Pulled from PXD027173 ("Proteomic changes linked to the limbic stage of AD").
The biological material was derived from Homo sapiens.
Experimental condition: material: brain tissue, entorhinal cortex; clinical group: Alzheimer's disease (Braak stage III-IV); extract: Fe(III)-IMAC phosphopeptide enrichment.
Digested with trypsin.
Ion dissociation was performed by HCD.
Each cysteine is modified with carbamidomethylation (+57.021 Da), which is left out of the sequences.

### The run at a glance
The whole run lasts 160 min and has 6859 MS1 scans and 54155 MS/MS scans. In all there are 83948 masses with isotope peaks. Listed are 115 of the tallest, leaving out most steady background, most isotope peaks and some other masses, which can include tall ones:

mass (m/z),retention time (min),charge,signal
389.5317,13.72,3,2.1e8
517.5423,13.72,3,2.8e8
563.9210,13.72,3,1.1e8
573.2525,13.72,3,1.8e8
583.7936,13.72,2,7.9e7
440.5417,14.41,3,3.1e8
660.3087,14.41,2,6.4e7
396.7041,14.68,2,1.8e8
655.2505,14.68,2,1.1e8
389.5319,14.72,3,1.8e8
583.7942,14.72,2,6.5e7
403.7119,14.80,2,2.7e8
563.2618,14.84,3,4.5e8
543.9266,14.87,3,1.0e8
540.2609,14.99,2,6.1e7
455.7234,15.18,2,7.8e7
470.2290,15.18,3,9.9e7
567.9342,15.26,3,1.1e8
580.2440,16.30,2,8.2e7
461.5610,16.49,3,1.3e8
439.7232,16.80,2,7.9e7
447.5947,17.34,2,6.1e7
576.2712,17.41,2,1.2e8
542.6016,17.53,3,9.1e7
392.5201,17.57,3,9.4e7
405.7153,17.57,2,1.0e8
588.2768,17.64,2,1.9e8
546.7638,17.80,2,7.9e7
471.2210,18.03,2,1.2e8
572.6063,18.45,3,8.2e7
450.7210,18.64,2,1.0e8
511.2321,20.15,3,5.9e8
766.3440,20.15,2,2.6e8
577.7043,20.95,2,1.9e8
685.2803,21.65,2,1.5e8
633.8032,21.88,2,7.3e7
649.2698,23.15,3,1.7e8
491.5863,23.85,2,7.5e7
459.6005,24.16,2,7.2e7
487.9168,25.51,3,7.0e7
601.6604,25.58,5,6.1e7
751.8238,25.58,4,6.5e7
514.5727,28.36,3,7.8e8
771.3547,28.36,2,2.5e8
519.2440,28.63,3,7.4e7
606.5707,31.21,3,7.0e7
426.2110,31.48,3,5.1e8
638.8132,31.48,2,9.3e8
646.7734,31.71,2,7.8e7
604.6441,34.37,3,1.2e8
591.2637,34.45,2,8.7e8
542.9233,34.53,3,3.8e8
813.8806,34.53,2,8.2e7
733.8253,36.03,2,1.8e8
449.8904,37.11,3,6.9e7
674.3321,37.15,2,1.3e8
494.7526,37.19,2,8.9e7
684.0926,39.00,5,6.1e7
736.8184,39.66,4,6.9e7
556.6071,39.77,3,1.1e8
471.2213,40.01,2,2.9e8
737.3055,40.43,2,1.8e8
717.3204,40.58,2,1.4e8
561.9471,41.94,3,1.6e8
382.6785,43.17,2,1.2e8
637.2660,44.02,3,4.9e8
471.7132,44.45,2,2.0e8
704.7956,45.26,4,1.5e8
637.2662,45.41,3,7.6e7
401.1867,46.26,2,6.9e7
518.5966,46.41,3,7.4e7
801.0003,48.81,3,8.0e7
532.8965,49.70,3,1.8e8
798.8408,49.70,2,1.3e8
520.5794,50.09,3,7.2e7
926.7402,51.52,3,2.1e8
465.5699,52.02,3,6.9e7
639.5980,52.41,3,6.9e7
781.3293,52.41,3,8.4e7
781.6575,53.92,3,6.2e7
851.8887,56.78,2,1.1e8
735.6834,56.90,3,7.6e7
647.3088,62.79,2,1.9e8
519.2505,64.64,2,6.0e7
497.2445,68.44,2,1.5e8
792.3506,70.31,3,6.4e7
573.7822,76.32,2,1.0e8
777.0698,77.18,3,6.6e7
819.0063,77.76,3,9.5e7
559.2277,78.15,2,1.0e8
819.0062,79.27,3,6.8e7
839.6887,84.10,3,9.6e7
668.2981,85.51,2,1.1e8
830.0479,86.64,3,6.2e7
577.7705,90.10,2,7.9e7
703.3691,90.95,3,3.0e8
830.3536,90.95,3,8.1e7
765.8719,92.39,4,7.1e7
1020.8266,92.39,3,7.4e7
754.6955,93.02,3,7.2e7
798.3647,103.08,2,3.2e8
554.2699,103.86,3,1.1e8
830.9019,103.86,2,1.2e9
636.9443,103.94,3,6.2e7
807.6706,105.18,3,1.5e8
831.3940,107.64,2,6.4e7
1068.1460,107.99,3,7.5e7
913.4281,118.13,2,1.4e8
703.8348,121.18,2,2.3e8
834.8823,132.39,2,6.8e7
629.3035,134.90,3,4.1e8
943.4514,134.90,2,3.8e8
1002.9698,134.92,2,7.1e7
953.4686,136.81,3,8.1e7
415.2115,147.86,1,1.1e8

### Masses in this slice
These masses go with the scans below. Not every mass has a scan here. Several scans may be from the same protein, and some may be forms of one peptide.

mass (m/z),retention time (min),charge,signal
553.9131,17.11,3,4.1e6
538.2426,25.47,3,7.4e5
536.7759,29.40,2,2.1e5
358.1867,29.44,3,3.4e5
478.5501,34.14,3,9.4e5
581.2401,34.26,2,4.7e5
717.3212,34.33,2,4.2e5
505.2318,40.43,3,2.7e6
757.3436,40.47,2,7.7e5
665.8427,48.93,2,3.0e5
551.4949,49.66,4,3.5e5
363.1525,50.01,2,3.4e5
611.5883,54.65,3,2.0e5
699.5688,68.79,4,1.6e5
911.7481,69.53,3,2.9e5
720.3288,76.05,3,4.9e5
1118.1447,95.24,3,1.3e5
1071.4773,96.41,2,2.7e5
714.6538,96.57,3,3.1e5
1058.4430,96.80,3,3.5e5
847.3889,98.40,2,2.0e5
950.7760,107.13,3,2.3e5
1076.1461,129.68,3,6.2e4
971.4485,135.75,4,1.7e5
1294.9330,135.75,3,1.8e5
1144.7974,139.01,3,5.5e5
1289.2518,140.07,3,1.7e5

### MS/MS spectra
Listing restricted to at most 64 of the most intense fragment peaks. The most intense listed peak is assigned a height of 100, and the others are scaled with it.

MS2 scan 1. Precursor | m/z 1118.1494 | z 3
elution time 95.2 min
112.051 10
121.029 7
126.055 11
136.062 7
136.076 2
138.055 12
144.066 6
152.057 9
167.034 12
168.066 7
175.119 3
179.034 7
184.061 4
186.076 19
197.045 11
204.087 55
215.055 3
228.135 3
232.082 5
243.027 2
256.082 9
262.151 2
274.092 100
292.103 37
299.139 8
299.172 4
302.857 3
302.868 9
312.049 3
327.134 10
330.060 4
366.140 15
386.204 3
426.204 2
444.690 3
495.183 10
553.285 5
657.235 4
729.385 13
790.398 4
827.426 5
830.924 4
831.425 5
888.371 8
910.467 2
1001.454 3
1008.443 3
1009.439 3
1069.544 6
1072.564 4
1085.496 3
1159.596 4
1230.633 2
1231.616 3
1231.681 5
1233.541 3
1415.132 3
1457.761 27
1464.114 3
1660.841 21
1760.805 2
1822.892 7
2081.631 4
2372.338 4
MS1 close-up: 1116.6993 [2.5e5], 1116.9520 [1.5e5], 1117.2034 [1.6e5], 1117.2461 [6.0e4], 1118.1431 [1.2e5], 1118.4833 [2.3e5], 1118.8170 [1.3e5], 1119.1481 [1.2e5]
Sequence: YYVNTTTNETTWERPS[+79.9663]SSPGIPAS[+79.9663]PGSHR
Estimated probability: 25%
Runners-up: YYVNT[+79.9663]TTNETTWERPSSSPGIPAS[+79.9663]PGSHR [20%]; YYVNTT[+79.9663]TNETTWERPSSSPGIPAS[+79.9663]PGSHR [10%]; YYVNTTT[+79.9663]NETTWERPSSSPGIPAS[+79.9663]PGSHR [5%]; other [40%]
Assigned peaks under the best match: 136.076 = Imm-Y | 175.119 = y1 | 299.139 = a2 | 327.134 = b2 | 426.204 = b3 | 444.690 = y8^2+ | 553.285 = y5 | 790.398 = y8-H3PO4 | 888.371 = y8 | 1001.454 = y9 | 1009.439 = y27^3+ | 1085.496 = parent-H3PO4^3+ | 1231.616 = y13-H3PO4 | 1415.132 = y26-H3PO4^2+ | 1464.114 = y26^2+

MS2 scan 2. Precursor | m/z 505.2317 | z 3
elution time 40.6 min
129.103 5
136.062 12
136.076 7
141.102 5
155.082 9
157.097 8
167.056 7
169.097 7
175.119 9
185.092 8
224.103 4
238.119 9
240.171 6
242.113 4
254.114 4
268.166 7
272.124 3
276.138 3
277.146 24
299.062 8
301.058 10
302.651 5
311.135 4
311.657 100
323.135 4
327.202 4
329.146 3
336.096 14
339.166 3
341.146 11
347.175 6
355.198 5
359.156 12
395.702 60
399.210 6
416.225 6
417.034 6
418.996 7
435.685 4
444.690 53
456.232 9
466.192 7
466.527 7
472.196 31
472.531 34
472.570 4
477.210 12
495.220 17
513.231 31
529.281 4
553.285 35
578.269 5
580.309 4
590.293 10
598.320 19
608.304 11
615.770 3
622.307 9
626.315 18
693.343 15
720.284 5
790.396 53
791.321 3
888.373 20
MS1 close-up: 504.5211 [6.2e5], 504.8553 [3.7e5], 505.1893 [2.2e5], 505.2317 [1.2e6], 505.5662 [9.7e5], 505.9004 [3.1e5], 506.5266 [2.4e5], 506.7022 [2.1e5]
Sequence: PSSSPGIPAS[+79.9663]PGSHR
Estimated probability: 99%
Assigned peaks: 141.102 = internal PA-CO | 155.082 = internal PG | 157.097 = a2 | 169.097 = internal PA | 175.119 = y1 | 185.092 = b2 | 224.103 = internal SPG-H2O | 242.113 = internal SPG | 254.114 = b3-H2O | 268.166 = internal PGI | 272.124 = b3 | 277.146 = y5^2+ | 311.657 = y6-H3PO4^2+ | 329.146 = internal SSPG | 336.096 = internal PAS[+79.9663] | 341.146 = b4-H2O | 347.175 = y7-H3PO4^2+ | 355.198 = internal SPGI | 359.156 = b4 | 395.702 = y8-H3PO4^2+ | 399.210 = y3 | 435.685 = y8-H2O^2+ | 444.690 = y8^2+ | 456.232 = y4 | 472.570 = parent-H3PO4^3+ | 495.220 = b6-H2O | 513.231 = b6 | 529.281 = y11-H3PO4^2+ | 553.285 = y5 | 578.269 = y11^2+ | 598.320 = a7 | 608.304 = b7-H2O | 622.307 = y6-H3PO4 | 626.315 = b7 | 693.343 = y7-H3PO4 | 720.284 = y6 | 790.396 = y8-H3PO4 | 791.321 = y7 | 888.373 = y8

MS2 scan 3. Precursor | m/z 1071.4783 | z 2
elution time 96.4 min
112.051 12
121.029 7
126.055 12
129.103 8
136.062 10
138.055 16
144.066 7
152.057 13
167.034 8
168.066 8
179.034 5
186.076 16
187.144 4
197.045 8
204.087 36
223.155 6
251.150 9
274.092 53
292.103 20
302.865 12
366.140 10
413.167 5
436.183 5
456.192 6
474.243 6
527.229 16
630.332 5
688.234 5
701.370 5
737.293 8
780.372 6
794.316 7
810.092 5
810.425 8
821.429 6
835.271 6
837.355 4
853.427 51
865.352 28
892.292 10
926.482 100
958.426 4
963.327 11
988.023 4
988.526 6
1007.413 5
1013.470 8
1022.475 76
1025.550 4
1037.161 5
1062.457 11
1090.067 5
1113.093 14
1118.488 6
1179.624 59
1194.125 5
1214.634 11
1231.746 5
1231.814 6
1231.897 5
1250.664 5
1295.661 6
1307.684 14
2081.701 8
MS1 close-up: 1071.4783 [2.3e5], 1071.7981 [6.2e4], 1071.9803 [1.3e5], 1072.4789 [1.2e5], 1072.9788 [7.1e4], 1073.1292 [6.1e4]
Sequence: [-17.0265]-QSGT[+79.9663]PPGM[+15.9949]GAPGVPGAAGVGGAGGR
Estimated probability: 75%
Runners-up: [-17.0265]-QS[+79.9663]GTPPGM[+15.9949]GAPGVPGAAGVGGAGGR [15%]
Assigned peaks under the best match: 436.183 = b5-H3PO4 | 456.192 = internal PPGM[+15.9949]G | 474.243 = y6 | 527.229 = internal PPGM[+15.9949]GA | 630.332 = y8 | 688.234 = b7 | 701.370 = y9 | 737.293 = b8-H3PO4 | 794.316 = b9-H3PO4 | 821.429 = y21-CH4SO^2+ | 835.271 = b8 | 853.427 = y21^2+ | 865.352 = b10-H3PO4 | 892.292 = b9 | 926.482 = y12 | 963.327 = b10 | 1025.550 = y13 | 1118.488 = b13-H3PO4 | 1179.624 = y15 | 1250.664 = y16 | 1307.684 = y17

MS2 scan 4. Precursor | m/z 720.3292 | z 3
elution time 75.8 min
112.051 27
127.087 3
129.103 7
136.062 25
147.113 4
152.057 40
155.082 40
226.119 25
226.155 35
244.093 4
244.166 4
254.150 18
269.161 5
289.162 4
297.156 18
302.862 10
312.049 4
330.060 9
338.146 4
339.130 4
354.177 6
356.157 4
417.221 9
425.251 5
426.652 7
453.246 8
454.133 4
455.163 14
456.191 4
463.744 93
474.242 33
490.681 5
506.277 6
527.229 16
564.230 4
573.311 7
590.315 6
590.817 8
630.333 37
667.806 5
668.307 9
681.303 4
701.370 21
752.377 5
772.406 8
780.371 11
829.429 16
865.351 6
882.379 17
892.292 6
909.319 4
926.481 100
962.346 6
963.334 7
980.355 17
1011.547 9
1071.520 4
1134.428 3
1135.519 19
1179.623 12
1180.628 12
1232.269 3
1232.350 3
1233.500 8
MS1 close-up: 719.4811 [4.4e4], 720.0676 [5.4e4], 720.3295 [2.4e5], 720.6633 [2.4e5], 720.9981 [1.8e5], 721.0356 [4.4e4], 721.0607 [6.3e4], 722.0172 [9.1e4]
Sequence: QSGT[+79.9663]PPGM[+15.9949]GAPGVPGAAGVGGAGGR
Estimated probability: 70%
Runners-up: QS[+79.9663]GTPPGM[+15.9949]GAPGVPGAAGVGGAGGR [30%]
Assigned peaks under the best match: 127.087 = internal PG-CO | 155.082 = internal PG | 226.119 = internal GAP | 254.150 = internal PGV | 289.162 = y3 | 297.156 = internal PGAA | 354.177 = internal PGAAG | 356.157 = b4-H3PO4 | 417.221 = y5 | 453.246 = internal PGAAGV | 454.133 = b4 | 456.191 = internal PPGM[+15.9949]G | 463.744 = y12^2+ | 474.242 = y6 | 527.229 = internal PPGM[+15.9949]GA | 573.311 = y7 | 590.315 = y15^2+ | 590.817 = y15^2+ 13C | 630.333 = y8 | 701.370 = y9 | 772.406 = y10 | 829.429 = y11 | 882.379 = b10-H3PO4 | 892.292 = b9-NH3 | 909.319 = b9 | 926.481 = y12 | 962.346 = b10-H2O | 963.334 = b10-NH3 | 980.355 = b10 | 1134.428 = b12 | 1135.519 = b13-H3PO4 | 1179.623 = y15 | 1180.628 = y15 13C | 1233.500 = b13

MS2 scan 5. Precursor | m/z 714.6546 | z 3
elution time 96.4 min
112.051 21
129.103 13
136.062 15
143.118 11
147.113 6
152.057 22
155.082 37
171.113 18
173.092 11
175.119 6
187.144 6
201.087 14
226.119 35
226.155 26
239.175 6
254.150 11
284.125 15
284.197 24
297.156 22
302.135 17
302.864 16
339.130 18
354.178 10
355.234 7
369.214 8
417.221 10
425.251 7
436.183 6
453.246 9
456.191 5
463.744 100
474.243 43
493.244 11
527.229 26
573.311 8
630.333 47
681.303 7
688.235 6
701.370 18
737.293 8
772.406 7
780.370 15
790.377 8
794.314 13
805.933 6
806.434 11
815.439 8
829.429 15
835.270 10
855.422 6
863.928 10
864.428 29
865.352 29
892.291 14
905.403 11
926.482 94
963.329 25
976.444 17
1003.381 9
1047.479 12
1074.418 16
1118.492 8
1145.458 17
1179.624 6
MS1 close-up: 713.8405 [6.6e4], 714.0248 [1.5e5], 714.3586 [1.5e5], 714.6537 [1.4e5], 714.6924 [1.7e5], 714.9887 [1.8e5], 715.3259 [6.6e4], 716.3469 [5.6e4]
Sequence: [-17.0265]-QSGT[+79.9663]PPGM[+15.9949]GAPGVPGAAGVGGAGGR
Estimated probability: 85%
Runners-up: [-17.0265]-QS[+79.9663]GTPPGM[+15.9949]GAPGVPGAAGVGGAGGR [15%]
Assigned peaks under the best match: 155.082 = internal PG | 175.119 = y1 | 226.119 = internal GAP | 254.150 = internal PGV | 297.156 = internal PGAA | 339.130 = b4-H3PO4 | 354.178 = internal PGAAG | 417.221 = y5 | 436.183 = b5-H3PO4 | 453.246 = internal PGAAGV | 456.191 = internal PPGM[+15.9949]G | 463.744 = y12^2+ | 474.243 = y6 | 527.229 = internal PPGM[+15.9949]GA | 573.311 = y7 | 630.333 = y8 | 688.235 = b7 | 701.370 = y9 | 737.293 = b8-H3PO4 | 772.406 = y10 | 794.314 = b9-H3PO4 | 829.429 = y11 | 835.270 = b8 | 865.352 = b10-H3PO4 | 892.291 = b9 | 926.482 = y12 | 963.329 = b10 | 1118.492 = b13-H3PO4 | 1179.624 = y15

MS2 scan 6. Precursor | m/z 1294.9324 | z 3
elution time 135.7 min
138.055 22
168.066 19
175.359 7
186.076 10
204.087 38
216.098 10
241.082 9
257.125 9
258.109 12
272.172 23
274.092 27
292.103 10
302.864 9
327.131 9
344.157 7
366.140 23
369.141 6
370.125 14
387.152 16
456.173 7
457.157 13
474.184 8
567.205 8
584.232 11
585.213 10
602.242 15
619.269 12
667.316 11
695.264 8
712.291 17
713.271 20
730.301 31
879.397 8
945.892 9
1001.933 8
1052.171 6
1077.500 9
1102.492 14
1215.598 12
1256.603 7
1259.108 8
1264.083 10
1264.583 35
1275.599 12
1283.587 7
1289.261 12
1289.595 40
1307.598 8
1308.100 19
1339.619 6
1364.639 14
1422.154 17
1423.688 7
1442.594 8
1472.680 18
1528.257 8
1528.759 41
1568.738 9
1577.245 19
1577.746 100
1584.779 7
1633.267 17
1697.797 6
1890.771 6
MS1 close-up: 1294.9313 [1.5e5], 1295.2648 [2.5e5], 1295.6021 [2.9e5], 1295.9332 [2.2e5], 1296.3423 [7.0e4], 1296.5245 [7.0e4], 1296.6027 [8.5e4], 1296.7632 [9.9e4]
Sequence: QEESQQPLTDLSPAGVTVLGAFGDS[+79.9663]PTPTPDHEEPR
Estimated probability: 85%
Runners-up: other [15%]
Assigned peaks: 241.082 = b2-NH3 | 258.109 = b2 | 272.172 = y2 | 344.157 = internal SQQ | 369.141 = b3-H2O | 370.125 = b3-NH3 | 387.152 = b3 | 456.173 = b4-H2O | 457.157 = b4-NH3 | 474.184 = b4 | 584.232 = b5-H2O | 585.213 = b5-NH3 | 602.242 = b5 | 667.316 = y5 | 712.291 = b6-H2O | 713.271 = b6-NH3 | 730.301 = b6 | 879.397 = y7 | 1001.933 = y18^2+ | 1077.500 = y9 | 1264.083 = y24^2+ | 1275.599 = y11 | 1289.261 = parent-NH3^3+ | 1289.595 = parent-NH3^3+ 13C | 1307.598 = y25^2+ | 1308.100 = y25^2+ 13C | 1442.594 = y12 | 1528.257 = y30-H3PO4^2+ | 1568.738 = y30-NH3^2+ | 1577.245 = y30^2+

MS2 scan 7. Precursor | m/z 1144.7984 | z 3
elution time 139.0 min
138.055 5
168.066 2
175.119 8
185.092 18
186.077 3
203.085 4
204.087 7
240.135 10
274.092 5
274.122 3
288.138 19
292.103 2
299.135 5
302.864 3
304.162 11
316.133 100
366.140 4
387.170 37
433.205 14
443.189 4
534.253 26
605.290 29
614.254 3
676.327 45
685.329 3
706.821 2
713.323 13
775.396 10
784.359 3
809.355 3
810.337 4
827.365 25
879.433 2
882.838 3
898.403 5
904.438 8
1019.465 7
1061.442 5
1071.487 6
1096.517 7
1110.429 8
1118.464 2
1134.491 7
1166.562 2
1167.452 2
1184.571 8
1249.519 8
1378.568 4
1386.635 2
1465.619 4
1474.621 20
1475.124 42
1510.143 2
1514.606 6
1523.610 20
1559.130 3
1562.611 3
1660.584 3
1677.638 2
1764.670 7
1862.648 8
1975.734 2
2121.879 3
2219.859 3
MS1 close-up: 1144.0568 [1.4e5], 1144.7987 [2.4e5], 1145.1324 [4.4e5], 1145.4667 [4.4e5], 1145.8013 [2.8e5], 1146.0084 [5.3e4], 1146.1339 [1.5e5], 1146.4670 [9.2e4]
Sequence: [+42.0106]-AAMAPGGSGSGGGVNPFLSDS[+79.9663]DEDDDEVAATEER
Estimated probability: 95%
Assigned peaks: 175.119 = y1 | 185.092 = b2 | 203.085 = internal AM | 274.122 = internal AMA | 288.138 = a3 | 299.135 = internal PGGS | 304.162 = y2 | 316.133 = b3 | 387.170 = b4 | 433.205 = y3 | 443.189 = internal PGGSGS | 534.253 = y4 | 605.290 = y5 | 676.327 = y6 | 775.396 = y7 | 882.838 = y16-H3PO4^2+ | 904.438 = y8 | 1019.465 = y9 | 1061.442 = y19-H3PO4^2+ | 1110.429 = y19^2+ | 1118.464 = y20-H3PO4^2+ | 1134.491 = y10 | 1167.452 = y20^2+ | 1249.519 = y11 | 1378.568 = y12 | 1474.621 = y30-H3PO4^2+ | 1475.124 = y30-H3PO4^2+ 13C | 1510.143 = y31-H3PO4^2+ | 1514.606 = y30-H2O^2+ | 1523.610 = y30^2+ | 1559.130 = y31^2+ | 1562.611 = y14-H3PO4 | 1660.584 = y14 | 1677.638 = y15-H3PO4 | 1764.670 = y16-H3PO4 | 1862.648 = y16 | 1975.734 = y17 | 2121.879 = y19-H3PO4 | 2219.859 = y19

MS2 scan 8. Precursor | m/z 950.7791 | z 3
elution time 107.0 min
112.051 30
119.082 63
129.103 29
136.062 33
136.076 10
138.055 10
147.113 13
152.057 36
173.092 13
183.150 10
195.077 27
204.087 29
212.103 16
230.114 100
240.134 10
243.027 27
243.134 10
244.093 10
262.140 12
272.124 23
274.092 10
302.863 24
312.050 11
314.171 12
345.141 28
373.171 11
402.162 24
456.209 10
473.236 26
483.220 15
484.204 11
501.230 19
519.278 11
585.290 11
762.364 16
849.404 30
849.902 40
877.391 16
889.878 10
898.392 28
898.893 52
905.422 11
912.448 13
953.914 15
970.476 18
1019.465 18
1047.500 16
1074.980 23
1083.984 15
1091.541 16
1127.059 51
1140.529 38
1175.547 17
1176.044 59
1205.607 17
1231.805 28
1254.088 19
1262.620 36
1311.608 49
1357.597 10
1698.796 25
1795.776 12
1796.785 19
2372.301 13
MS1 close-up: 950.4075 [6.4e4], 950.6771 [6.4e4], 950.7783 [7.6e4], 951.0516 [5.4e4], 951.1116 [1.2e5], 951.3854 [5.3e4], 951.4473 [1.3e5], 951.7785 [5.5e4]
Sequence: TQDGVALEIQPLNS[+79.9663]QEGIDNEEKDK
Estimated probability: 90%
Assigned peaks: 129.103 = y1-H2O | 147.113 = y1 | 212.103 = b2-H2O | 230.114 = b2 | 262.140 = y2 | 272.124 = internal DGV | 314.171 = internal ALE | 345.141 = b3 | 373.171 = y6-NH3^2+ | 402.162 = b4 | 473.236 = a5 | 483.220 = b5-H2O | 484.204 = b5-NH3 | 501.230 = b5 | 519.278 = y4 | 762.364 = y6 | 849.404 = y15-H3PO4^2+ | 849.902 = y15-H3PO4^2+ 13C | 877.391 = y7 | 889.878 = y15-NH3^2+ | 898.392 = y15^2+ | 898.893 = y15^2+ 13C | 953.914 = y16-NH3^2+ | 1047.500 = y9 | 1074.980 = y18-NH3^2+ | 1175.547 = y20^2+ | 1795.776 = y15 | 1796.785 = y15 13C

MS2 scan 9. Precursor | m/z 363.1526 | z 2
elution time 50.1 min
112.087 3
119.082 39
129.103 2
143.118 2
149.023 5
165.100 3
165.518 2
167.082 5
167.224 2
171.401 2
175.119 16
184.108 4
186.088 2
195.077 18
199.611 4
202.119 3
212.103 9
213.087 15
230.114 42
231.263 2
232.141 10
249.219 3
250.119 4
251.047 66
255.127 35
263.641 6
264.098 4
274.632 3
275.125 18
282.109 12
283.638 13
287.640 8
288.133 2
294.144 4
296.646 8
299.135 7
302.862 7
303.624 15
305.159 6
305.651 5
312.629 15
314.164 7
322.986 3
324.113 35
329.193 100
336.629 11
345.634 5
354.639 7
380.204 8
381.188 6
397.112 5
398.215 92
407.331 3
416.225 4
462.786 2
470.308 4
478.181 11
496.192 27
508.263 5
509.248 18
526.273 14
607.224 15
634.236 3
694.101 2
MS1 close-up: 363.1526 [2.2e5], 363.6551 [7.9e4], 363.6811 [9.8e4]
Sequence: AASS[+79.9663]PGR
Estimated probability: 95%
Assigned peaks: 112.087 = Imm-R-NH3 | 175.119 = y1 | 199.611 = y4-H3PO4^2+ | 202.119 = a3 | 212.103 = b3-H2O | 230.114 = b3 | 232.141 = y2 | 299.135 = b4-H3PO4 | 314.164 = parent-H3PO4^2+ | 329.193 = y3 | 354.639 = parent-NH3^2+ | 397.112 = b4 | 398.215 = y4-H3PO4 | 478.181 = y4-H2O | 496.192 = y4

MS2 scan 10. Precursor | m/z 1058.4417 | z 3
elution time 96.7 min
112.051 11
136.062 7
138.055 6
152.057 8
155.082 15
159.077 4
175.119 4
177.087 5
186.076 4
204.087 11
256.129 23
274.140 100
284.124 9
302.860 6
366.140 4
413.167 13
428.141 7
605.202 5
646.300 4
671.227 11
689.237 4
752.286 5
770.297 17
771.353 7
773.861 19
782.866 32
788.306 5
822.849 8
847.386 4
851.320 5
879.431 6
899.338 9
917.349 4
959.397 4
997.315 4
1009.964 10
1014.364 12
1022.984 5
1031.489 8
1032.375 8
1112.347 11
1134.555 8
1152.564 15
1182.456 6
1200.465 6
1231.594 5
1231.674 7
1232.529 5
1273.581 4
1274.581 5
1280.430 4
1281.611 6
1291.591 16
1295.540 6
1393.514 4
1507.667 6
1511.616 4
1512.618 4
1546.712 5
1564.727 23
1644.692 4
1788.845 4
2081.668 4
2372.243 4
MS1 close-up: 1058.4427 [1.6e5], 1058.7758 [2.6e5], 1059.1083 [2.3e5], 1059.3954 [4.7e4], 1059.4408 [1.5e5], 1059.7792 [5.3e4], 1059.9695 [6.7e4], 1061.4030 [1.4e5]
Sequence: DGGS[+79.9663]EDQVEDPALSEPGEEPQRPSPSEPGT
Estimated probability: 85%
Runners-up: other [15%]
Assigned peaks: 155.082 = internal PG | 159.077 = y2-H2O | 177.087 = y2 | 256.129 = y3-H2O | 274.140 = y3 | 284.124 = internal DPA | 413.167 = internal EDPA | 428.141 = b5-H3PO4 | 671.227 = b7-H3PO4 | 770.297 = b8-H3PO4 | 771.353 = y8 | 773.861 = y15-H2O^2+ | 782.866 = y15^2+ | 847.386 = y16^2+ | 899.338 = b9-H3PO4 | 997.315 = b9 | 1014.364 = b10-H3PO4 | 1022.984 = y20-NH3^2+ | 1031.489 = y20^2+ | 1112.347 = b10 | 1134.555 = y11-H2O | 1152.564 = y11 | 1182.456 = b12-H3PO4 | 1280.430 = b12 | 1281.611 = y12 | 1295.540 = b13-H3PO4 | 1393.514 = b13 | 1511.616 = b15-H3PO4 | 1512.618 = b15-H3PO4 13C | 1546.712 = y15-H2O | 1564.727 = y15

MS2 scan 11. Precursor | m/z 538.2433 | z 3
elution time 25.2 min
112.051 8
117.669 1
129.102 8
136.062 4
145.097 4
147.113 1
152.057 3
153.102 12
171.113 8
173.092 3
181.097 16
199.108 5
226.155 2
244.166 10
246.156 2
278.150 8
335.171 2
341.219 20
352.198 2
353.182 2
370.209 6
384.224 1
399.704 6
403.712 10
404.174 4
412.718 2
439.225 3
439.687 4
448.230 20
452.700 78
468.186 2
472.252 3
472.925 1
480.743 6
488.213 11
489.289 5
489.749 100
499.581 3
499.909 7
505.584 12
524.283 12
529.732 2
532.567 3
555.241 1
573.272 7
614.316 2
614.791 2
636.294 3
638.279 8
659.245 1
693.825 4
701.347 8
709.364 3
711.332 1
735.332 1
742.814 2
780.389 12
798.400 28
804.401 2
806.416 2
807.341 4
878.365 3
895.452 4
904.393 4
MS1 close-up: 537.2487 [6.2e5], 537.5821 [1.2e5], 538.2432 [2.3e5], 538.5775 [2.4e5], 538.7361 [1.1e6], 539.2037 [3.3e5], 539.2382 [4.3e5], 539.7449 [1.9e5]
Sequence: KGTT[+79.9663]PPRSPEAS[+79.9663]PK
Estimated probability: 70%
Runners-up: KGTT[+79.9663]PPRS[+79.9663]PEASPK [15%]; other [15%]
Assigned peaks under the best match: 129.102 = y1-H2O | 147.113 = y1 | 226.155 = y2-H2O | 244.166 = y2 | 370.209 = b4-H3PO4 | 384.224 = y4-H3PO4 | 468.186 = b4 | 505.584 = parent-H3PO4^3+ | 524.283 = y10-H3PO4^2+ | 532.567 = parent-NH3^3+ | 573.272 = y10^2+ | 614.791 = y11-H3PO4^2+ | 636.294 = b12-H3PO4^2+ | 693.825 = y13-H3PO4^2+ | 742.814 = y13^2+

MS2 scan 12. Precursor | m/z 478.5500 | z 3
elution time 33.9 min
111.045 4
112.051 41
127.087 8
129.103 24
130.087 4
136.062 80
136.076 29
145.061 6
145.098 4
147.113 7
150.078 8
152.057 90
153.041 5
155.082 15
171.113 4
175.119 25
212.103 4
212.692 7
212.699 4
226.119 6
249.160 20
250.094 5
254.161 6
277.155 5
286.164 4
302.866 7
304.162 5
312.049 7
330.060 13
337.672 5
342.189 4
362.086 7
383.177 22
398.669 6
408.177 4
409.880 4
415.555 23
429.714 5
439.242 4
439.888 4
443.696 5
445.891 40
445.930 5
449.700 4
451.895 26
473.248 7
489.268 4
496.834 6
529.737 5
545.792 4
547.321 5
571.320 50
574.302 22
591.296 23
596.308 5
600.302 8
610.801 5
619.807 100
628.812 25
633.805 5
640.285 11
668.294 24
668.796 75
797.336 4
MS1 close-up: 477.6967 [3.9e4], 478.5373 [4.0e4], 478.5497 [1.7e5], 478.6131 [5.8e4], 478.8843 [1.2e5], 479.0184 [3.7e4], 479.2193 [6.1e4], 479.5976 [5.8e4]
Sequence: PGGARPCS[+79.9663]PGLER
Estimated probability: 99%
Assigned peaks: 127.087 = a2 | 155.082 = b2 | 175.119 = y1 | 212.103 = b3 | 277.155 = y5-H2O^2+ | 286.164 = y5^2+ | 304.162 = y2 | 342.189 = internal GGAR | 383.177 = b8-H3PO4^2+ | 439.242 = b5 | 445.891 = parent-H3PO4^3+ | 571.320 = y5 | 591.296 = y11-H3PO4^2+ | 619.807 = y12-H3PO4^2+ | 640.285 = y11^2+ | 668.796 = y12^2+

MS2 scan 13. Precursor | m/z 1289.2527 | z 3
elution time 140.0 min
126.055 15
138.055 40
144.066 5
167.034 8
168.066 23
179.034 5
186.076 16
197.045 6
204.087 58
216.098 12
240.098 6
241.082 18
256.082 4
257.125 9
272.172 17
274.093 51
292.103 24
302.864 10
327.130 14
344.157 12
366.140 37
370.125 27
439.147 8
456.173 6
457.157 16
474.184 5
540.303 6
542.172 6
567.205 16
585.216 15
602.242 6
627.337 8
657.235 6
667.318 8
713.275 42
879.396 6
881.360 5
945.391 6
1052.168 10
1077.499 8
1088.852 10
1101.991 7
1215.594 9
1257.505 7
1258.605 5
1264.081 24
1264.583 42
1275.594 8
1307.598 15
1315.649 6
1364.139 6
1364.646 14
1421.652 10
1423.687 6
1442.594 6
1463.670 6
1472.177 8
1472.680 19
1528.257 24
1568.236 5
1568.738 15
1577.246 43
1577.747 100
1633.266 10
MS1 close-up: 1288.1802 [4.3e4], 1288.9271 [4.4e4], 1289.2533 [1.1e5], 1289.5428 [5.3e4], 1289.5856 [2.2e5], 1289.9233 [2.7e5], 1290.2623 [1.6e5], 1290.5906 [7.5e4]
Compared with scan 6, the neutral mass is about 17.04 Da lighter. Shared peaks include that scan's y5, y7, y9, y11, y12, y24^2+, y25^2+ and y30^2+. Moved by the same mass: scan 6's b5 to 585.216, b6 to 713.275.
Sequence: [-17.0265]-QEESQQPLTDLSPAGVTVLGAFGDS[+79.9663]PTPTPDHEEPR
Estimated probability: 90%
Runners-up: [-17.0265]-QEESQQPLTDLSPAGVTVLGAFGDSPT[+79.9663]PTPDHEEPR [5%]
Assigned peaks under the best match: 241.082 = b2 | 272.172 = y2 | 344.157 = internal SQQ | 370.125 = b3 | 439.147 = b4-H2O | 457.157 = b4 | 474.184 = internal EESQ | 540.303 = internal PLTDL | 567.205 = b5-H2O | 585.216 = b5 | 627.337 = internal PLTDLS | 667.318 = y5 | 713.275 = b6 | 879.396 = y7 | 881.360 = y15^2+ | 945.391 = y17^2+ | 1077.499 = y9 | 1101.991 = y20^2+ | 1258.605 = y25-H3PO4^2+ | 1264.081 = y24^2+ | 1264.583 = y24^2+ 13C | 1275.594 = y11 | 1307.598 = y25^2+ | 1364.139 = y26^2+ | 1364.646 = y26^2+ 13C | 1421.652 = y27^2+ | 1442.594 = y12 | 1463.670 = y28-NH3^2+ | 1472.177 = y28^2+ | 1472.680 = y28^2+ 13C | 1528.257 = y30-H3PO4^2+ | 1568.236 = y30-H2O^2+ | 1568.738 = y30-NH3^2+ | 1577.246 = y30^2+ | 1577.747 = y30^2+ 13C

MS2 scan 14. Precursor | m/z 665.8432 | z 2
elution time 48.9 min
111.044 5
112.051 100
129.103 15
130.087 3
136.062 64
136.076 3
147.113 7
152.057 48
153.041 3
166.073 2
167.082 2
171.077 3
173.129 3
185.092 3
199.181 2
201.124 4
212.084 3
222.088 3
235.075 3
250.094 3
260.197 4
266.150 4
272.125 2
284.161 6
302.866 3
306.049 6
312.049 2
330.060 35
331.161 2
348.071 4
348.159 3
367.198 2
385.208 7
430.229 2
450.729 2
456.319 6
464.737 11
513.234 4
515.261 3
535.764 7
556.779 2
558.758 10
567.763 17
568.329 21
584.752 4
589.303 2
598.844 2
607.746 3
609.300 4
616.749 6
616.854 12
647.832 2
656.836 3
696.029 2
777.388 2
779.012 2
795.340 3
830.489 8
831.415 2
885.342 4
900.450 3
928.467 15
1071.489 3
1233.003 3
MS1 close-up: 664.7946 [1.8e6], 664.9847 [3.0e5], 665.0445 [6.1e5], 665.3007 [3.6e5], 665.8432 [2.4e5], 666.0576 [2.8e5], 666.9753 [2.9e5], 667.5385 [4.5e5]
Sequence: LSTTPAHS[+79.9663]PVLK
Estimated probability: 99%
Assigned peaks: 129.103 = y1-H2O | 130.087 = y1-NH3 | 147.113 = y1 | 173.129 = a2 | 201.124 = b2 | 260.197 = y2 | 284.161 = b3-H2O | 385.208 = b4-H2O | 456.319 = y4 | 464.737 = y8^2+ | 515.261 = y9^2+ | 556.779 = y10-H2O^2+ | 609.300 = y11^2+ | 616.854 = parent-H3PO4^2+ | 656.836 = parent-H2O^2+ | 777.388 = b8-H3PO4 | 830.489 = y8-H3PO4 | 831.415 = y7 | 928.467 = y8 | 1071.489 = b10

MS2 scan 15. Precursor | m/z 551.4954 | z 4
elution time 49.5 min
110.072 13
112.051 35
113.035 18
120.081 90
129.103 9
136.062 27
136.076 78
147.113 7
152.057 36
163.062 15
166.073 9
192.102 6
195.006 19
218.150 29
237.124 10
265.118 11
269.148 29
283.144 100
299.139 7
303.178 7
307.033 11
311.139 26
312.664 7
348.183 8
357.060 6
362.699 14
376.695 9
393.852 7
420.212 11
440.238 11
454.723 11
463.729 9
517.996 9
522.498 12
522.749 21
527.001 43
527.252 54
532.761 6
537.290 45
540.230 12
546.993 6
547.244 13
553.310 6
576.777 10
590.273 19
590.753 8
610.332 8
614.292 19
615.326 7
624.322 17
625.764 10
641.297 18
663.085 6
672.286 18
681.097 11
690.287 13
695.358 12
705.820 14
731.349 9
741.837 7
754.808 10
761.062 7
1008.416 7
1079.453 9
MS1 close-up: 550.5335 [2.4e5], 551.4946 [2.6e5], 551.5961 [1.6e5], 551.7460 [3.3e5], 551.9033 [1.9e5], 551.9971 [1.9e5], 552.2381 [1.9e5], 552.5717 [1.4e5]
Sequence: FRLS[+79.9663]EHSSPEEEASPHQR
Estimated probability: 90%
Runners-up: FRLSEHS[+79.9663]SPEEEASPHQR [5%]
Assigned peaks under the best match: 110.072 = Imm-H | 120.081 = Imm-F | 269.148 = y4^2+ | 303.178 = y2 | 312.664 = y5^2+ | 348.183 = y6^2+ | 376.695 = b6-H3PO4^2+ | 393.852 = y10^3+ | 420.212 = b7-H3PO4^2+ | 440.238 = y3 | 463.729 = b8-H3PO4^2+ | 527.001 = parent-H3PO4^4+ | 527.252 = parent-H3PO4^4+ 13C | 537.290 = y4 | 546.993 = parent-H2O^4+ | 547.244 = parent-NH3^4+ | 576.777 = b10-H3PO4^2+ | 590.273 = y10^2+ | 615.326 = b5-H3PO4 | 624.322 = y5 | 625.764 = b10^2+ | 641.297 = b11-H3PO4^2+ | 690.287 = b11^2+ | 695.358 = y6 | 705.820 = b12-H3PO4^2+ | 754.808 = b12^2+

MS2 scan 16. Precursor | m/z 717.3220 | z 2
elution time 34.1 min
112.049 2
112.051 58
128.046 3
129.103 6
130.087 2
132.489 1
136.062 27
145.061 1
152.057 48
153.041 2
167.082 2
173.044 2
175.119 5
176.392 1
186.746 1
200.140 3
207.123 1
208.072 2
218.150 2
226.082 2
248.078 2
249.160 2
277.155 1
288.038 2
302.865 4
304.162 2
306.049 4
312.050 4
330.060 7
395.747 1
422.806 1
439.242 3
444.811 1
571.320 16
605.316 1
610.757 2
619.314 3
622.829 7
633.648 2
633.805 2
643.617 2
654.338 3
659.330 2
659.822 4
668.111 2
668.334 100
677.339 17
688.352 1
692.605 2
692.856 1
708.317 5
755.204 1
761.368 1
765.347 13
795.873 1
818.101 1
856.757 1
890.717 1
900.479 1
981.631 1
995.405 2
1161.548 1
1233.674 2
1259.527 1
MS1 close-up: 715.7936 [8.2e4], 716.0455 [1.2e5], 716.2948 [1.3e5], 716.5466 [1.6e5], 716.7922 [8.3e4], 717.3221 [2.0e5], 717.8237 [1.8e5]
Same neutral mass as scan 12, in a different charge state and at about the same time. Shared peaks include that scan's b5, y1, y2 and y5.
Sequence: PGGARPCS[+79.9663]PGLER
Estimated probability: 60%
Runners-up: other [40%]
Assigned peaks: 175.119 = y1 | 304.162 = y2 | 439.242 = b5 | 571.320 = y5 | 668.334 = parent-H3PO4^2+ | 708.317 = parent-H2O^2+ | 765.347 = b8-H3PO4 | 995.405 = y8 | 1161.548 = b12-H3PO4 | 1259.527 = b12

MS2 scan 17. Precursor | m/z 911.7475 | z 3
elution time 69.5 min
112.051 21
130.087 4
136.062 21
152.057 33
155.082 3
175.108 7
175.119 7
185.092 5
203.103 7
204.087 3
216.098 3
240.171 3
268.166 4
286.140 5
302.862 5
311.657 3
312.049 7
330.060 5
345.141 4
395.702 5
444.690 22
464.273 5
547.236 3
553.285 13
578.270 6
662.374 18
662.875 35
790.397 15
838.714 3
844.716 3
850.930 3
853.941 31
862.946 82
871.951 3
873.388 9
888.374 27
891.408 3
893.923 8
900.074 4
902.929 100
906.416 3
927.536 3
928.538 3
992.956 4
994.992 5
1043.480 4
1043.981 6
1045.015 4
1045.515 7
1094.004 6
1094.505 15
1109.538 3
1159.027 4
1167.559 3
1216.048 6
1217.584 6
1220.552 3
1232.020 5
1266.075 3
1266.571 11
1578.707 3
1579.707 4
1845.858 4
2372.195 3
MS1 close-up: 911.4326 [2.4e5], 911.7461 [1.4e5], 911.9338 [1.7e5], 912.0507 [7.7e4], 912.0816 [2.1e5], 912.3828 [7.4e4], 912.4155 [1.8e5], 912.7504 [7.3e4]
Against scan 2, the neutral mass is about 1219.55 Da heavier. Recurring here: scan 2's y1, y5, y8, y8^2+ and y11^2+. Shifted by that mass: that scan's b4 to 1578.707 (b14 here), b7 to 1845.858 (b17 here).
Sequence: TTTNETTWERPSSSPGIPAS[+79.9663]PGSHR
Estimated probability: 99%
Assigned peaks: 175.108 = a2 | 175.119 = y1 | 185.092 = b2-H2O | 203.103 = b2 | 268.166 = internal PGI | 286.140 = b3-H2O | 311.657 = y6-H3PO4^2+ | 345.141 = internal TNE | 395.702 = y8-H3PO4^2+ | 444.690 = y8^2+ | 547.236 = b5 | 553.285 = y5 | 578.270 = y11^2+ | 790.397 = y8-H3PO4 | 850.930 = y17-H3PO4^2+ | 888.374 = y8 | 891.408 = y17-NH3^2+ | 992.956 = y18^2+ | 1043.480 = y19^2+ | 1043.981 = y19^2+ 13C | 1045.015 = y20-H3PO4^2+ | 1045.515 = y20-H3PO4^2+ 13C | 1094.004 = y20^2+ | 1094.505 = y20^2+ 13C | 1109.538 = y21-H3PO4^2+ | 1220.552 = b10 | 1266.075 = y23^2+ | 1578.707 = b14 | 1579.707 = b14 13C | 1845.858 = b17

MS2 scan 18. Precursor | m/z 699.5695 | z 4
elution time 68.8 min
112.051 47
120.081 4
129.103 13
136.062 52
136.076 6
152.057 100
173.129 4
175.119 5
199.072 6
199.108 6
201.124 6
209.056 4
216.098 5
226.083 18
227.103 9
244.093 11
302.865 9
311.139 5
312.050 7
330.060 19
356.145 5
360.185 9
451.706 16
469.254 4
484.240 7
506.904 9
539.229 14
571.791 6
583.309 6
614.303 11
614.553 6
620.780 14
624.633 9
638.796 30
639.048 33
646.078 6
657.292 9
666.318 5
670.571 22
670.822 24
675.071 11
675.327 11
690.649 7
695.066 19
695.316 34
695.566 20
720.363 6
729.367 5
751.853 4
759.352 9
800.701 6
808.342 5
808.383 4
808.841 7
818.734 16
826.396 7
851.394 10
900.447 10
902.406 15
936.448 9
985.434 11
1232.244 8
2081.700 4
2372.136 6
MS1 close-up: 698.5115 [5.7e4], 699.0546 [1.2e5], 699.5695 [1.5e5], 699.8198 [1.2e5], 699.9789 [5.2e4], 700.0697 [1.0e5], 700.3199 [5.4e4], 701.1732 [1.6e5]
Sequence: ENPEEKVPEKPPT[+79.9663]PKES[+79.9663]PHFYR
Estimated probability: 90%
Assigned peaks: 120.081 = Imm-F | 136.076 = Imm-Y | 175.119 = y1 | 216.098 = a2 | 226.083 = b2-H2O | 244.093 = b2 | 356.145 = internal PEE | 360.185 = y5^2+ | 484.240 = internal PEEK | 539.229 = y12^3+ | 571.791 = y9-H3PO4^2+ | 583.309 = internal PEEKV | 620.780 = y9^2+ | 638.796 = y20^4+ | 639.048 = y20^4+ 13C | 657.292 = y15^3+ | 675.071 = parent-H3PO4^4+ | 675.327 = parent-H3PO4^4+ 13C | 695.066 = parent-H2O^4+ | 695.316 = parent-NH3^4+ | 695.566 = parent-NH3^4+ 13C | 729.367 = b13-H3PO4^2+ | 759.352 = y12-H3PO4^2+ | 808.342 = y12^2+ | 808.383 = b7-H2O | 808.841 = y12^2+ 13C | 826.396 = b7 | 851.394 = y20^3+ | 936.448 = y15-H3PO4^2+ | 985.434 = y15^2+

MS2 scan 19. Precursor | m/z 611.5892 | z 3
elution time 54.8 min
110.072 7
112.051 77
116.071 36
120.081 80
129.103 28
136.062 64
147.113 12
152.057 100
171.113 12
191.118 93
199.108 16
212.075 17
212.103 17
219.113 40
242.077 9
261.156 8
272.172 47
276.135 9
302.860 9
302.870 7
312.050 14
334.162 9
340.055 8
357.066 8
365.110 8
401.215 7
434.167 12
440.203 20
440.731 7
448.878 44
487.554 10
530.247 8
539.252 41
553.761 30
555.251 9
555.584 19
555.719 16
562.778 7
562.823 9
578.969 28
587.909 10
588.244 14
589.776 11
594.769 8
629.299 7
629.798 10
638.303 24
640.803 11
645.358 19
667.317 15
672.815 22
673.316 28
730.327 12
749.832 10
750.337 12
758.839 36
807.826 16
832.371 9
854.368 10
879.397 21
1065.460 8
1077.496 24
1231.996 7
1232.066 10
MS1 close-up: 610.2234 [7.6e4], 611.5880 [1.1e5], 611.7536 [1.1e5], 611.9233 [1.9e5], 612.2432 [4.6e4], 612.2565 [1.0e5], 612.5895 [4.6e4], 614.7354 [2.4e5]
Compared with scan 6, this peptide measures about 2050.03 Da lighter. Shared peaks include that scan's y2, y5, y7 and y9.
Sequence: AFGDS[+79.9663]PTPTPDHEEPR
Estimated probability: 98%
Assigned peaks: 110.072 = Imm-H | 120.081 = Imm-F | 171.113 = internal PT-CO | 191.118 = a2 | 199.108 = internal PT | 219.113 = b2 | 272.172 = y2 | 276.135 = b3 | 334.162 = y5^2+ | 340.055 = internal GDS[+79.9663] | 401.215 = y3 | 440.203 = y7^2+ | 539.252 = y9^2+ | 587.909 = y15^3+ | 588.244 = y15^3+ 13C | 589.776 = y10^2+ | 629.299 = y11-H2O^2+ | 629.798 = y11-H2O^2+ 13C | 638.303 = y11^2+ | 667.317 = y5 | 672.815 = y12-H3PO4^2+ | 673.316 = y12-H3PO4^2+ 13C | 730.327 = y13-H3PO4^2+ | 758.839 = y14-H3PO4^2+ | 807.826 = y14^2+ | 832.371 = y15-H3PO4^2+ | 879.397 = y7 | 1077.496 = y9

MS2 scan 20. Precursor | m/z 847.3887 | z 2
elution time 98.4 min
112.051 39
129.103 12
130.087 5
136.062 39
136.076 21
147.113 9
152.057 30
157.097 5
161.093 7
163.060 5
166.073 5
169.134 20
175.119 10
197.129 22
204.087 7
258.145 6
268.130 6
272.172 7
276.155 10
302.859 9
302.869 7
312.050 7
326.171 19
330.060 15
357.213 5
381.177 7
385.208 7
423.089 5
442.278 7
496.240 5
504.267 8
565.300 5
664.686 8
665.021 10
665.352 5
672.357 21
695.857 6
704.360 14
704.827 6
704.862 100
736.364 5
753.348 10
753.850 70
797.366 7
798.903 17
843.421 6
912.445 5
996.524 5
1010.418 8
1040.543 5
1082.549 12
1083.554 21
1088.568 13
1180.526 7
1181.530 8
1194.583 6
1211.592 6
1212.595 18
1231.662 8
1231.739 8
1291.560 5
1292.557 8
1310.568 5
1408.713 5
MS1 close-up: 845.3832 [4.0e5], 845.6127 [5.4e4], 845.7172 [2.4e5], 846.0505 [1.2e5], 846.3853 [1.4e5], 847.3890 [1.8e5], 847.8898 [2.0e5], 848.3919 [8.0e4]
Sequence: TSPVEGLS[+79.9663]GNPADLEK
Estimated probability: 99%
Assigned peaks: 129.103 = y1-H2O | 130.087 = y1-NH3 | 147.113 = y1 | 161.093 = a2 | 258.145 = a3 | 268.130 = b3-H2O | 276.155 = y2 | 326.171 = internal PVE | 357.213 = a4 | 385.208 = b4 | 496.240 = b5-H2O | 504.267 = y4 | 672.357 = y6 | 704.360 = y14-H3PO4^2+ | 704.827 = y13^2+ | 753.348 = y14^2+ | 843.421 = y8 | 912.445 = y9-H3PO4 | 1010.418 = y9 | 1082.549 = y11-H3PO4 | 1180.526 = y11 | 1181.530 = y11 13C | 1211.592 = y12-H3PO4 | 1291.560 = y12-H2O

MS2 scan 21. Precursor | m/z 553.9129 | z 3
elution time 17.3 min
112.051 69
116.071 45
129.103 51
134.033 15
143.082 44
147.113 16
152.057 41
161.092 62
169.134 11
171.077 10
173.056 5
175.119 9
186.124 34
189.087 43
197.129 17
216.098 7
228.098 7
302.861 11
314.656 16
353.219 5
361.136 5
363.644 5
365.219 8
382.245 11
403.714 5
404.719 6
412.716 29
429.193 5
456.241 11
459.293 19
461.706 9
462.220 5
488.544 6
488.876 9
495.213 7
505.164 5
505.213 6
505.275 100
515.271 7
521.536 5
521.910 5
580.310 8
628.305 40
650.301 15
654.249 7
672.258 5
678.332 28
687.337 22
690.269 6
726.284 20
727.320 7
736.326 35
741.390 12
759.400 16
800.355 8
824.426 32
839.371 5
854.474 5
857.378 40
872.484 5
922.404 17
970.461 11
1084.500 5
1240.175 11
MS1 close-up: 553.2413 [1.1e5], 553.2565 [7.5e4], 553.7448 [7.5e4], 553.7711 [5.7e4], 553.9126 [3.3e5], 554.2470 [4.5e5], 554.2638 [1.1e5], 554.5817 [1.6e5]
Sequence: STGDSQNLGSSS[+79.9663]PSKK
Estimated probability: 70%
Runners-up: STGDSQNLGSS[+79.9663]SPSKK [20%]; STGDSQNLGS[+79.9663]SSPSKK [5%]
Assigned peaks under the best match: 129.103 = y1-H2O | 147.113 = y1 | 161.092 = a2 | 171.077 = b2-H2O | 189.087 = b2 | 228.098 = b3-H2O | 361.136 = b4 | 429.193 = y8^2+ | 459.293 = y4 | 650.301 = y12^2+ | 672.258 = b7-H2O | 687.337 = y14-H3PO4^2+ | 690.269 = b7 | 727.320 = y14-H2O^2+ | 736.326 = y14^2+ | 759.400 = y8-H3PO4 | 800.355 = y7 | 839.371 = y8-H2O | 857.378 = y8 | 872.484 = y9-H3PO4 | 970.461 = y9 | 1084.500 = y10

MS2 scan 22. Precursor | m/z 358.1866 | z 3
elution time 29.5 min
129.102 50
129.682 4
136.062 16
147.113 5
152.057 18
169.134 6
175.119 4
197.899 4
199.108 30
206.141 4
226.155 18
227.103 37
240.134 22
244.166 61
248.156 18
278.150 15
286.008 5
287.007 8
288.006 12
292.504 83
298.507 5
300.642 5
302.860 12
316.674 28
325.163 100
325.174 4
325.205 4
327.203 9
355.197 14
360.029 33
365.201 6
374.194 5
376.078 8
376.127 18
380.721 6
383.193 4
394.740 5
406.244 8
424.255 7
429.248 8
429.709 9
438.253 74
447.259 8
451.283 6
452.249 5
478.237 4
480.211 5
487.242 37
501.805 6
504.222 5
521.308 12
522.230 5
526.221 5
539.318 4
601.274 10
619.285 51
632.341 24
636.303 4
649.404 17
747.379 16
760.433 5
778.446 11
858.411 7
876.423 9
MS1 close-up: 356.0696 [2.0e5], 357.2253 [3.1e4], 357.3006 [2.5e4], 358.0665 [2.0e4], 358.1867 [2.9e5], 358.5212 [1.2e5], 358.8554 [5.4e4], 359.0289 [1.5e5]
Sequence: VPEKPPT[+79.9663]PK
Estimated probability: 99%
Assigned peaks: 129.102 = y1-H2O | 147.113 = y1 | 169.134 = a2 | 226.155 = y2-H2O | 244.166 = y2 | 325.163 = y8^3+ | 325.205 = y6-H3PO4^2+ | 327.203 = y3-H3PO4 | 355.197 = internal PEK | 374.194 = y6^2+ | 376.127 = internal PPT[+79.9663] | 424.255 = y4-H3PO4 | 429.709 = y7-H2O^2+ | 438.253 = y8-H3PO4^2+ | 452.249 = internal PEKP | 478.237 = y8-H2O^2+ | 487.242 = y8^2+ | 504.222 = y4-H2O | 521.308 = y5-H3PO4 | 522.230 = y4 | 601.274 = y5-H2O | 619.285 = y5 | 649.404 = y6-H3PO4 | 747.379 = y6 | 778.446 = y7-H3PO4 | 858.411 = y7-H2O | 876.423 = y7

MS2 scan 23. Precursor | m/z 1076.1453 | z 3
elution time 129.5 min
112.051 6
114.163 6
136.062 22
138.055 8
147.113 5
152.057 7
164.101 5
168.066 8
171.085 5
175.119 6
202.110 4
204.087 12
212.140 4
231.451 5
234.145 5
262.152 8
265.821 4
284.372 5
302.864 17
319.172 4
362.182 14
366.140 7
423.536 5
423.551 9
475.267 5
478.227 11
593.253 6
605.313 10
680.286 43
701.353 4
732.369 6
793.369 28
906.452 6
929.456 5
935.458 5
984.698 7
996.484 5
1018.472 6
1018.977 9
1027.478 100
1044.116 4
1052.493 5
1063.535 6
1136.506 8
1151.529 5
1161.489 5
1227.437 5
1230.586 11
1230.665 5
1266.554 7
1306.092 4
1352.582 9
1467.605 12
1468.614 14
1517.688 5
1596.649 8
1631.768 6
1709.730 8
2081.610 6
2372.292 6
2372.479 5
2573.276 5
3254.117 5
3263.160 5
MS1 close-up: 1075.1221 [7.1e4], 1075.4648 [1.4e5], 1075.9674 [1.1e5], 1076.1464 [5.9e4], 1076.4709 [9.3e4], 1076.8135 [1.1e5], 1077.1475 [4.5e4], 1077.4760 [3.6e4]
Sequence: RLSTSSVSSTGSS[+79.9663]SLLEDSEDDLLSDSESR
Estimated probability: 30%
Runners-up: RLSTSSVSSTGS[+79.9663]SSLLEDSEDDLLSDSESR [25%]; RLSTSSVSSTGSSS[+79.9663]LLEDSEDDLLSDSESR [15%]; other [30%]
Assigned peaks under the best match: 175.119 = y1 | 262.152 = y2 | 478.227 = y4 | 593.253 = y5 | 680.286 = y6 | 793.369 = y7 | 906.452 = y8 | 1063.535 = b11 | 1136.506 = y10 | 1161.489 = y21^2+ | 1352.582 = y12 | 1467.605 = y13 | 1468.614 = y13 13C | 1517.688 = b15 | 1596.649 = y14 | 1709.730 = y15

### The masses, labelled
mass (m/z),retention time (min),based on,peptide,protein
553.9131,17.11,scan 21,STGDSQNLGSSS[+79.9663]PSKK (site uncertain),GAS7
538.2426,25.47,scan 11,KGTT[+79.9663]PPRSPEAS[+79.9663]PK (site uncertain),JPH1
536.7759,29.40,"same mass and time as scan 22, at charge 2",VPEKPPT[+79.9663]PK,JPH1
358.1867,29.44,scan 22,VPEKPPT[+79.9663]PK,JPH1
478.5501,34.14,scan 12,PGGARPCS[+79.9663]PGLER,ITPKA
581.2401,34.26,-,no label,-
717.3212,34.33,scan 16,PGGARPCS[+79.9663]PGLER (uncertain),"ITPKA, if the peptide is right"
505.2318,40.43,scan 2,PSSSPGIPAS[+79.9663]PGSHR,GAS7
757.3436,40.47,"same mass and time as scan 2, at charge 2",PSSSPGIPAS[+79.9663]PGSHR,GAS7
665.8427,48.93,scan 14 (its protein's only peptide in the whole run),LSTTPAHS[+79.9663]PVLK,AMOTL1 (rests on one peptide)
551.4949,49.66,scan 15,FRLS[+79.9663]EHSSPEEEASPHQR (site uncertain),PPP1R1B
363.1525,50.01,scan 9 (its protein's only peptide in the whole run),AASS[+79.9663]PGR,FOXN1 (or a close relative) (rests on one peptide)
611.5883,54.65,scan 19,AFGDS[+79.9663]PTPTPDHEEPR,PIANP
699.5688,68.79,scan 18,ENPEEKVPEKPPT[+79.9663]PKES[+79.9663]PHFYR,JPH1
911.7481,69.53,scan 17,TTTNETTWERPSSSPGIPAS[+79.9663]PGSHR,GAS7
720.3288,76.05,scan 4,QSGT[+79.9663]PPGM[+15.9949]GAPGVPGAAGVGGAGGR (site uncertain),RELCH
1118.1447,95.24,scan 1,YYVNTTTNETTWERPS[+79.9663]SSPGIPAS[+79.9663]PGSHR (only a guess),"GAS7, if the peptide is right"
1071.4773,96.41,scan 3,[-17.0265]-QSGT[+79.9663]PPGM[+15.9949]GAPGVPGAAGVGGAGGR (site uncertain),RELCH
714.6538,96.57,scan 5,[-17.0265]-QSGT[+79.9663]PPGM[+15.9949]GAPGVPGAAGVGGAGGR (site uncertain),RELCH
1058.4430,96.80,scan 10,DGGS[+79.9663]EDQVEDPALSEPGEEPQRPSPSEPGT,PPP1R1B
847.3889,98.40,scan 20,TSPVEGLS[+79.9663]GNPADLEK,ATP2B4
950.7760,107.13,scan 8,TQDGVALEIQPLNS[+79.9663]QEGIDNEEKDK,ATP2B4
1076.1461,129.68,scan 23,RLSTSSVSSTGSS[+79.9663]SLLEDSEDDLLSDSESR (only a guess),"ITPKA, if the peptide is right"
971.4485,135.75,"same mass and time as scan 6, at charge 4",QEESQQPLTDLSPAGVTVLGAFGDS[+79.9663]PTPTPDHEEPR,PIANP
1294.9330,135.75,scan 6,QEESQQPLTDLSPAGVTVLGAFGDS[+79.9663]PTPTPDHEEPR,PIANP
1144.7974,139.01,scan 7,[+42.0106]-AAMAPGGSGSGGGVNPFLSDS[+79.9663]DEDDDEVAATEER,RELCH
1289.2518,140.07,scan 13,[-17.0265]-QEESQQPLTDLSPAGVTVLGAFGDS[+79.9663]PTPTPDHEEPR (site uncertain),PIANP

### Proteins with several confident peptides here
- Scans 2, 17 and 21: 3 peptides of Growth arrest-specific protein 7 (GAS7, O60861). These scans cover residues 98-122 and 152-167 of its 476 residues. Scan 1 may belong here too.
- Scans 3, 4, 5 and 7: 2 peptides of RAB11-binding protein RELCH (RELCH, Q9P260). These scans cover residues 2-35 and 140-164 of its 1216 residues.
- Scans 6, 13 and 19: 2 peptides of PILR alpha-associated neural protein (PIANP, Q8IYJ0). These scans cover residues 221-256 of its 282 residues.
- Scans 8 and 20: 2 peptides of Plasma membrane calcium-transporting ATPase 4 (ATP2B4, P23634). These scans cover residues 60-75 and 315-339 of its 1241 residues.
- Scans 10 and 15: 2 peptides of Protein phosphatase 1 regulatory subunit 1B (PPP1R1B, Q9UD71). These scans cover residues 39-56 and 175-204 of its 204 residues.
- Scans 11, 18 and 22: 3 peptides of Junctophilin-1 (JPH1, Q9HDC5). These scans cover residues 436-471 of its 661 residues.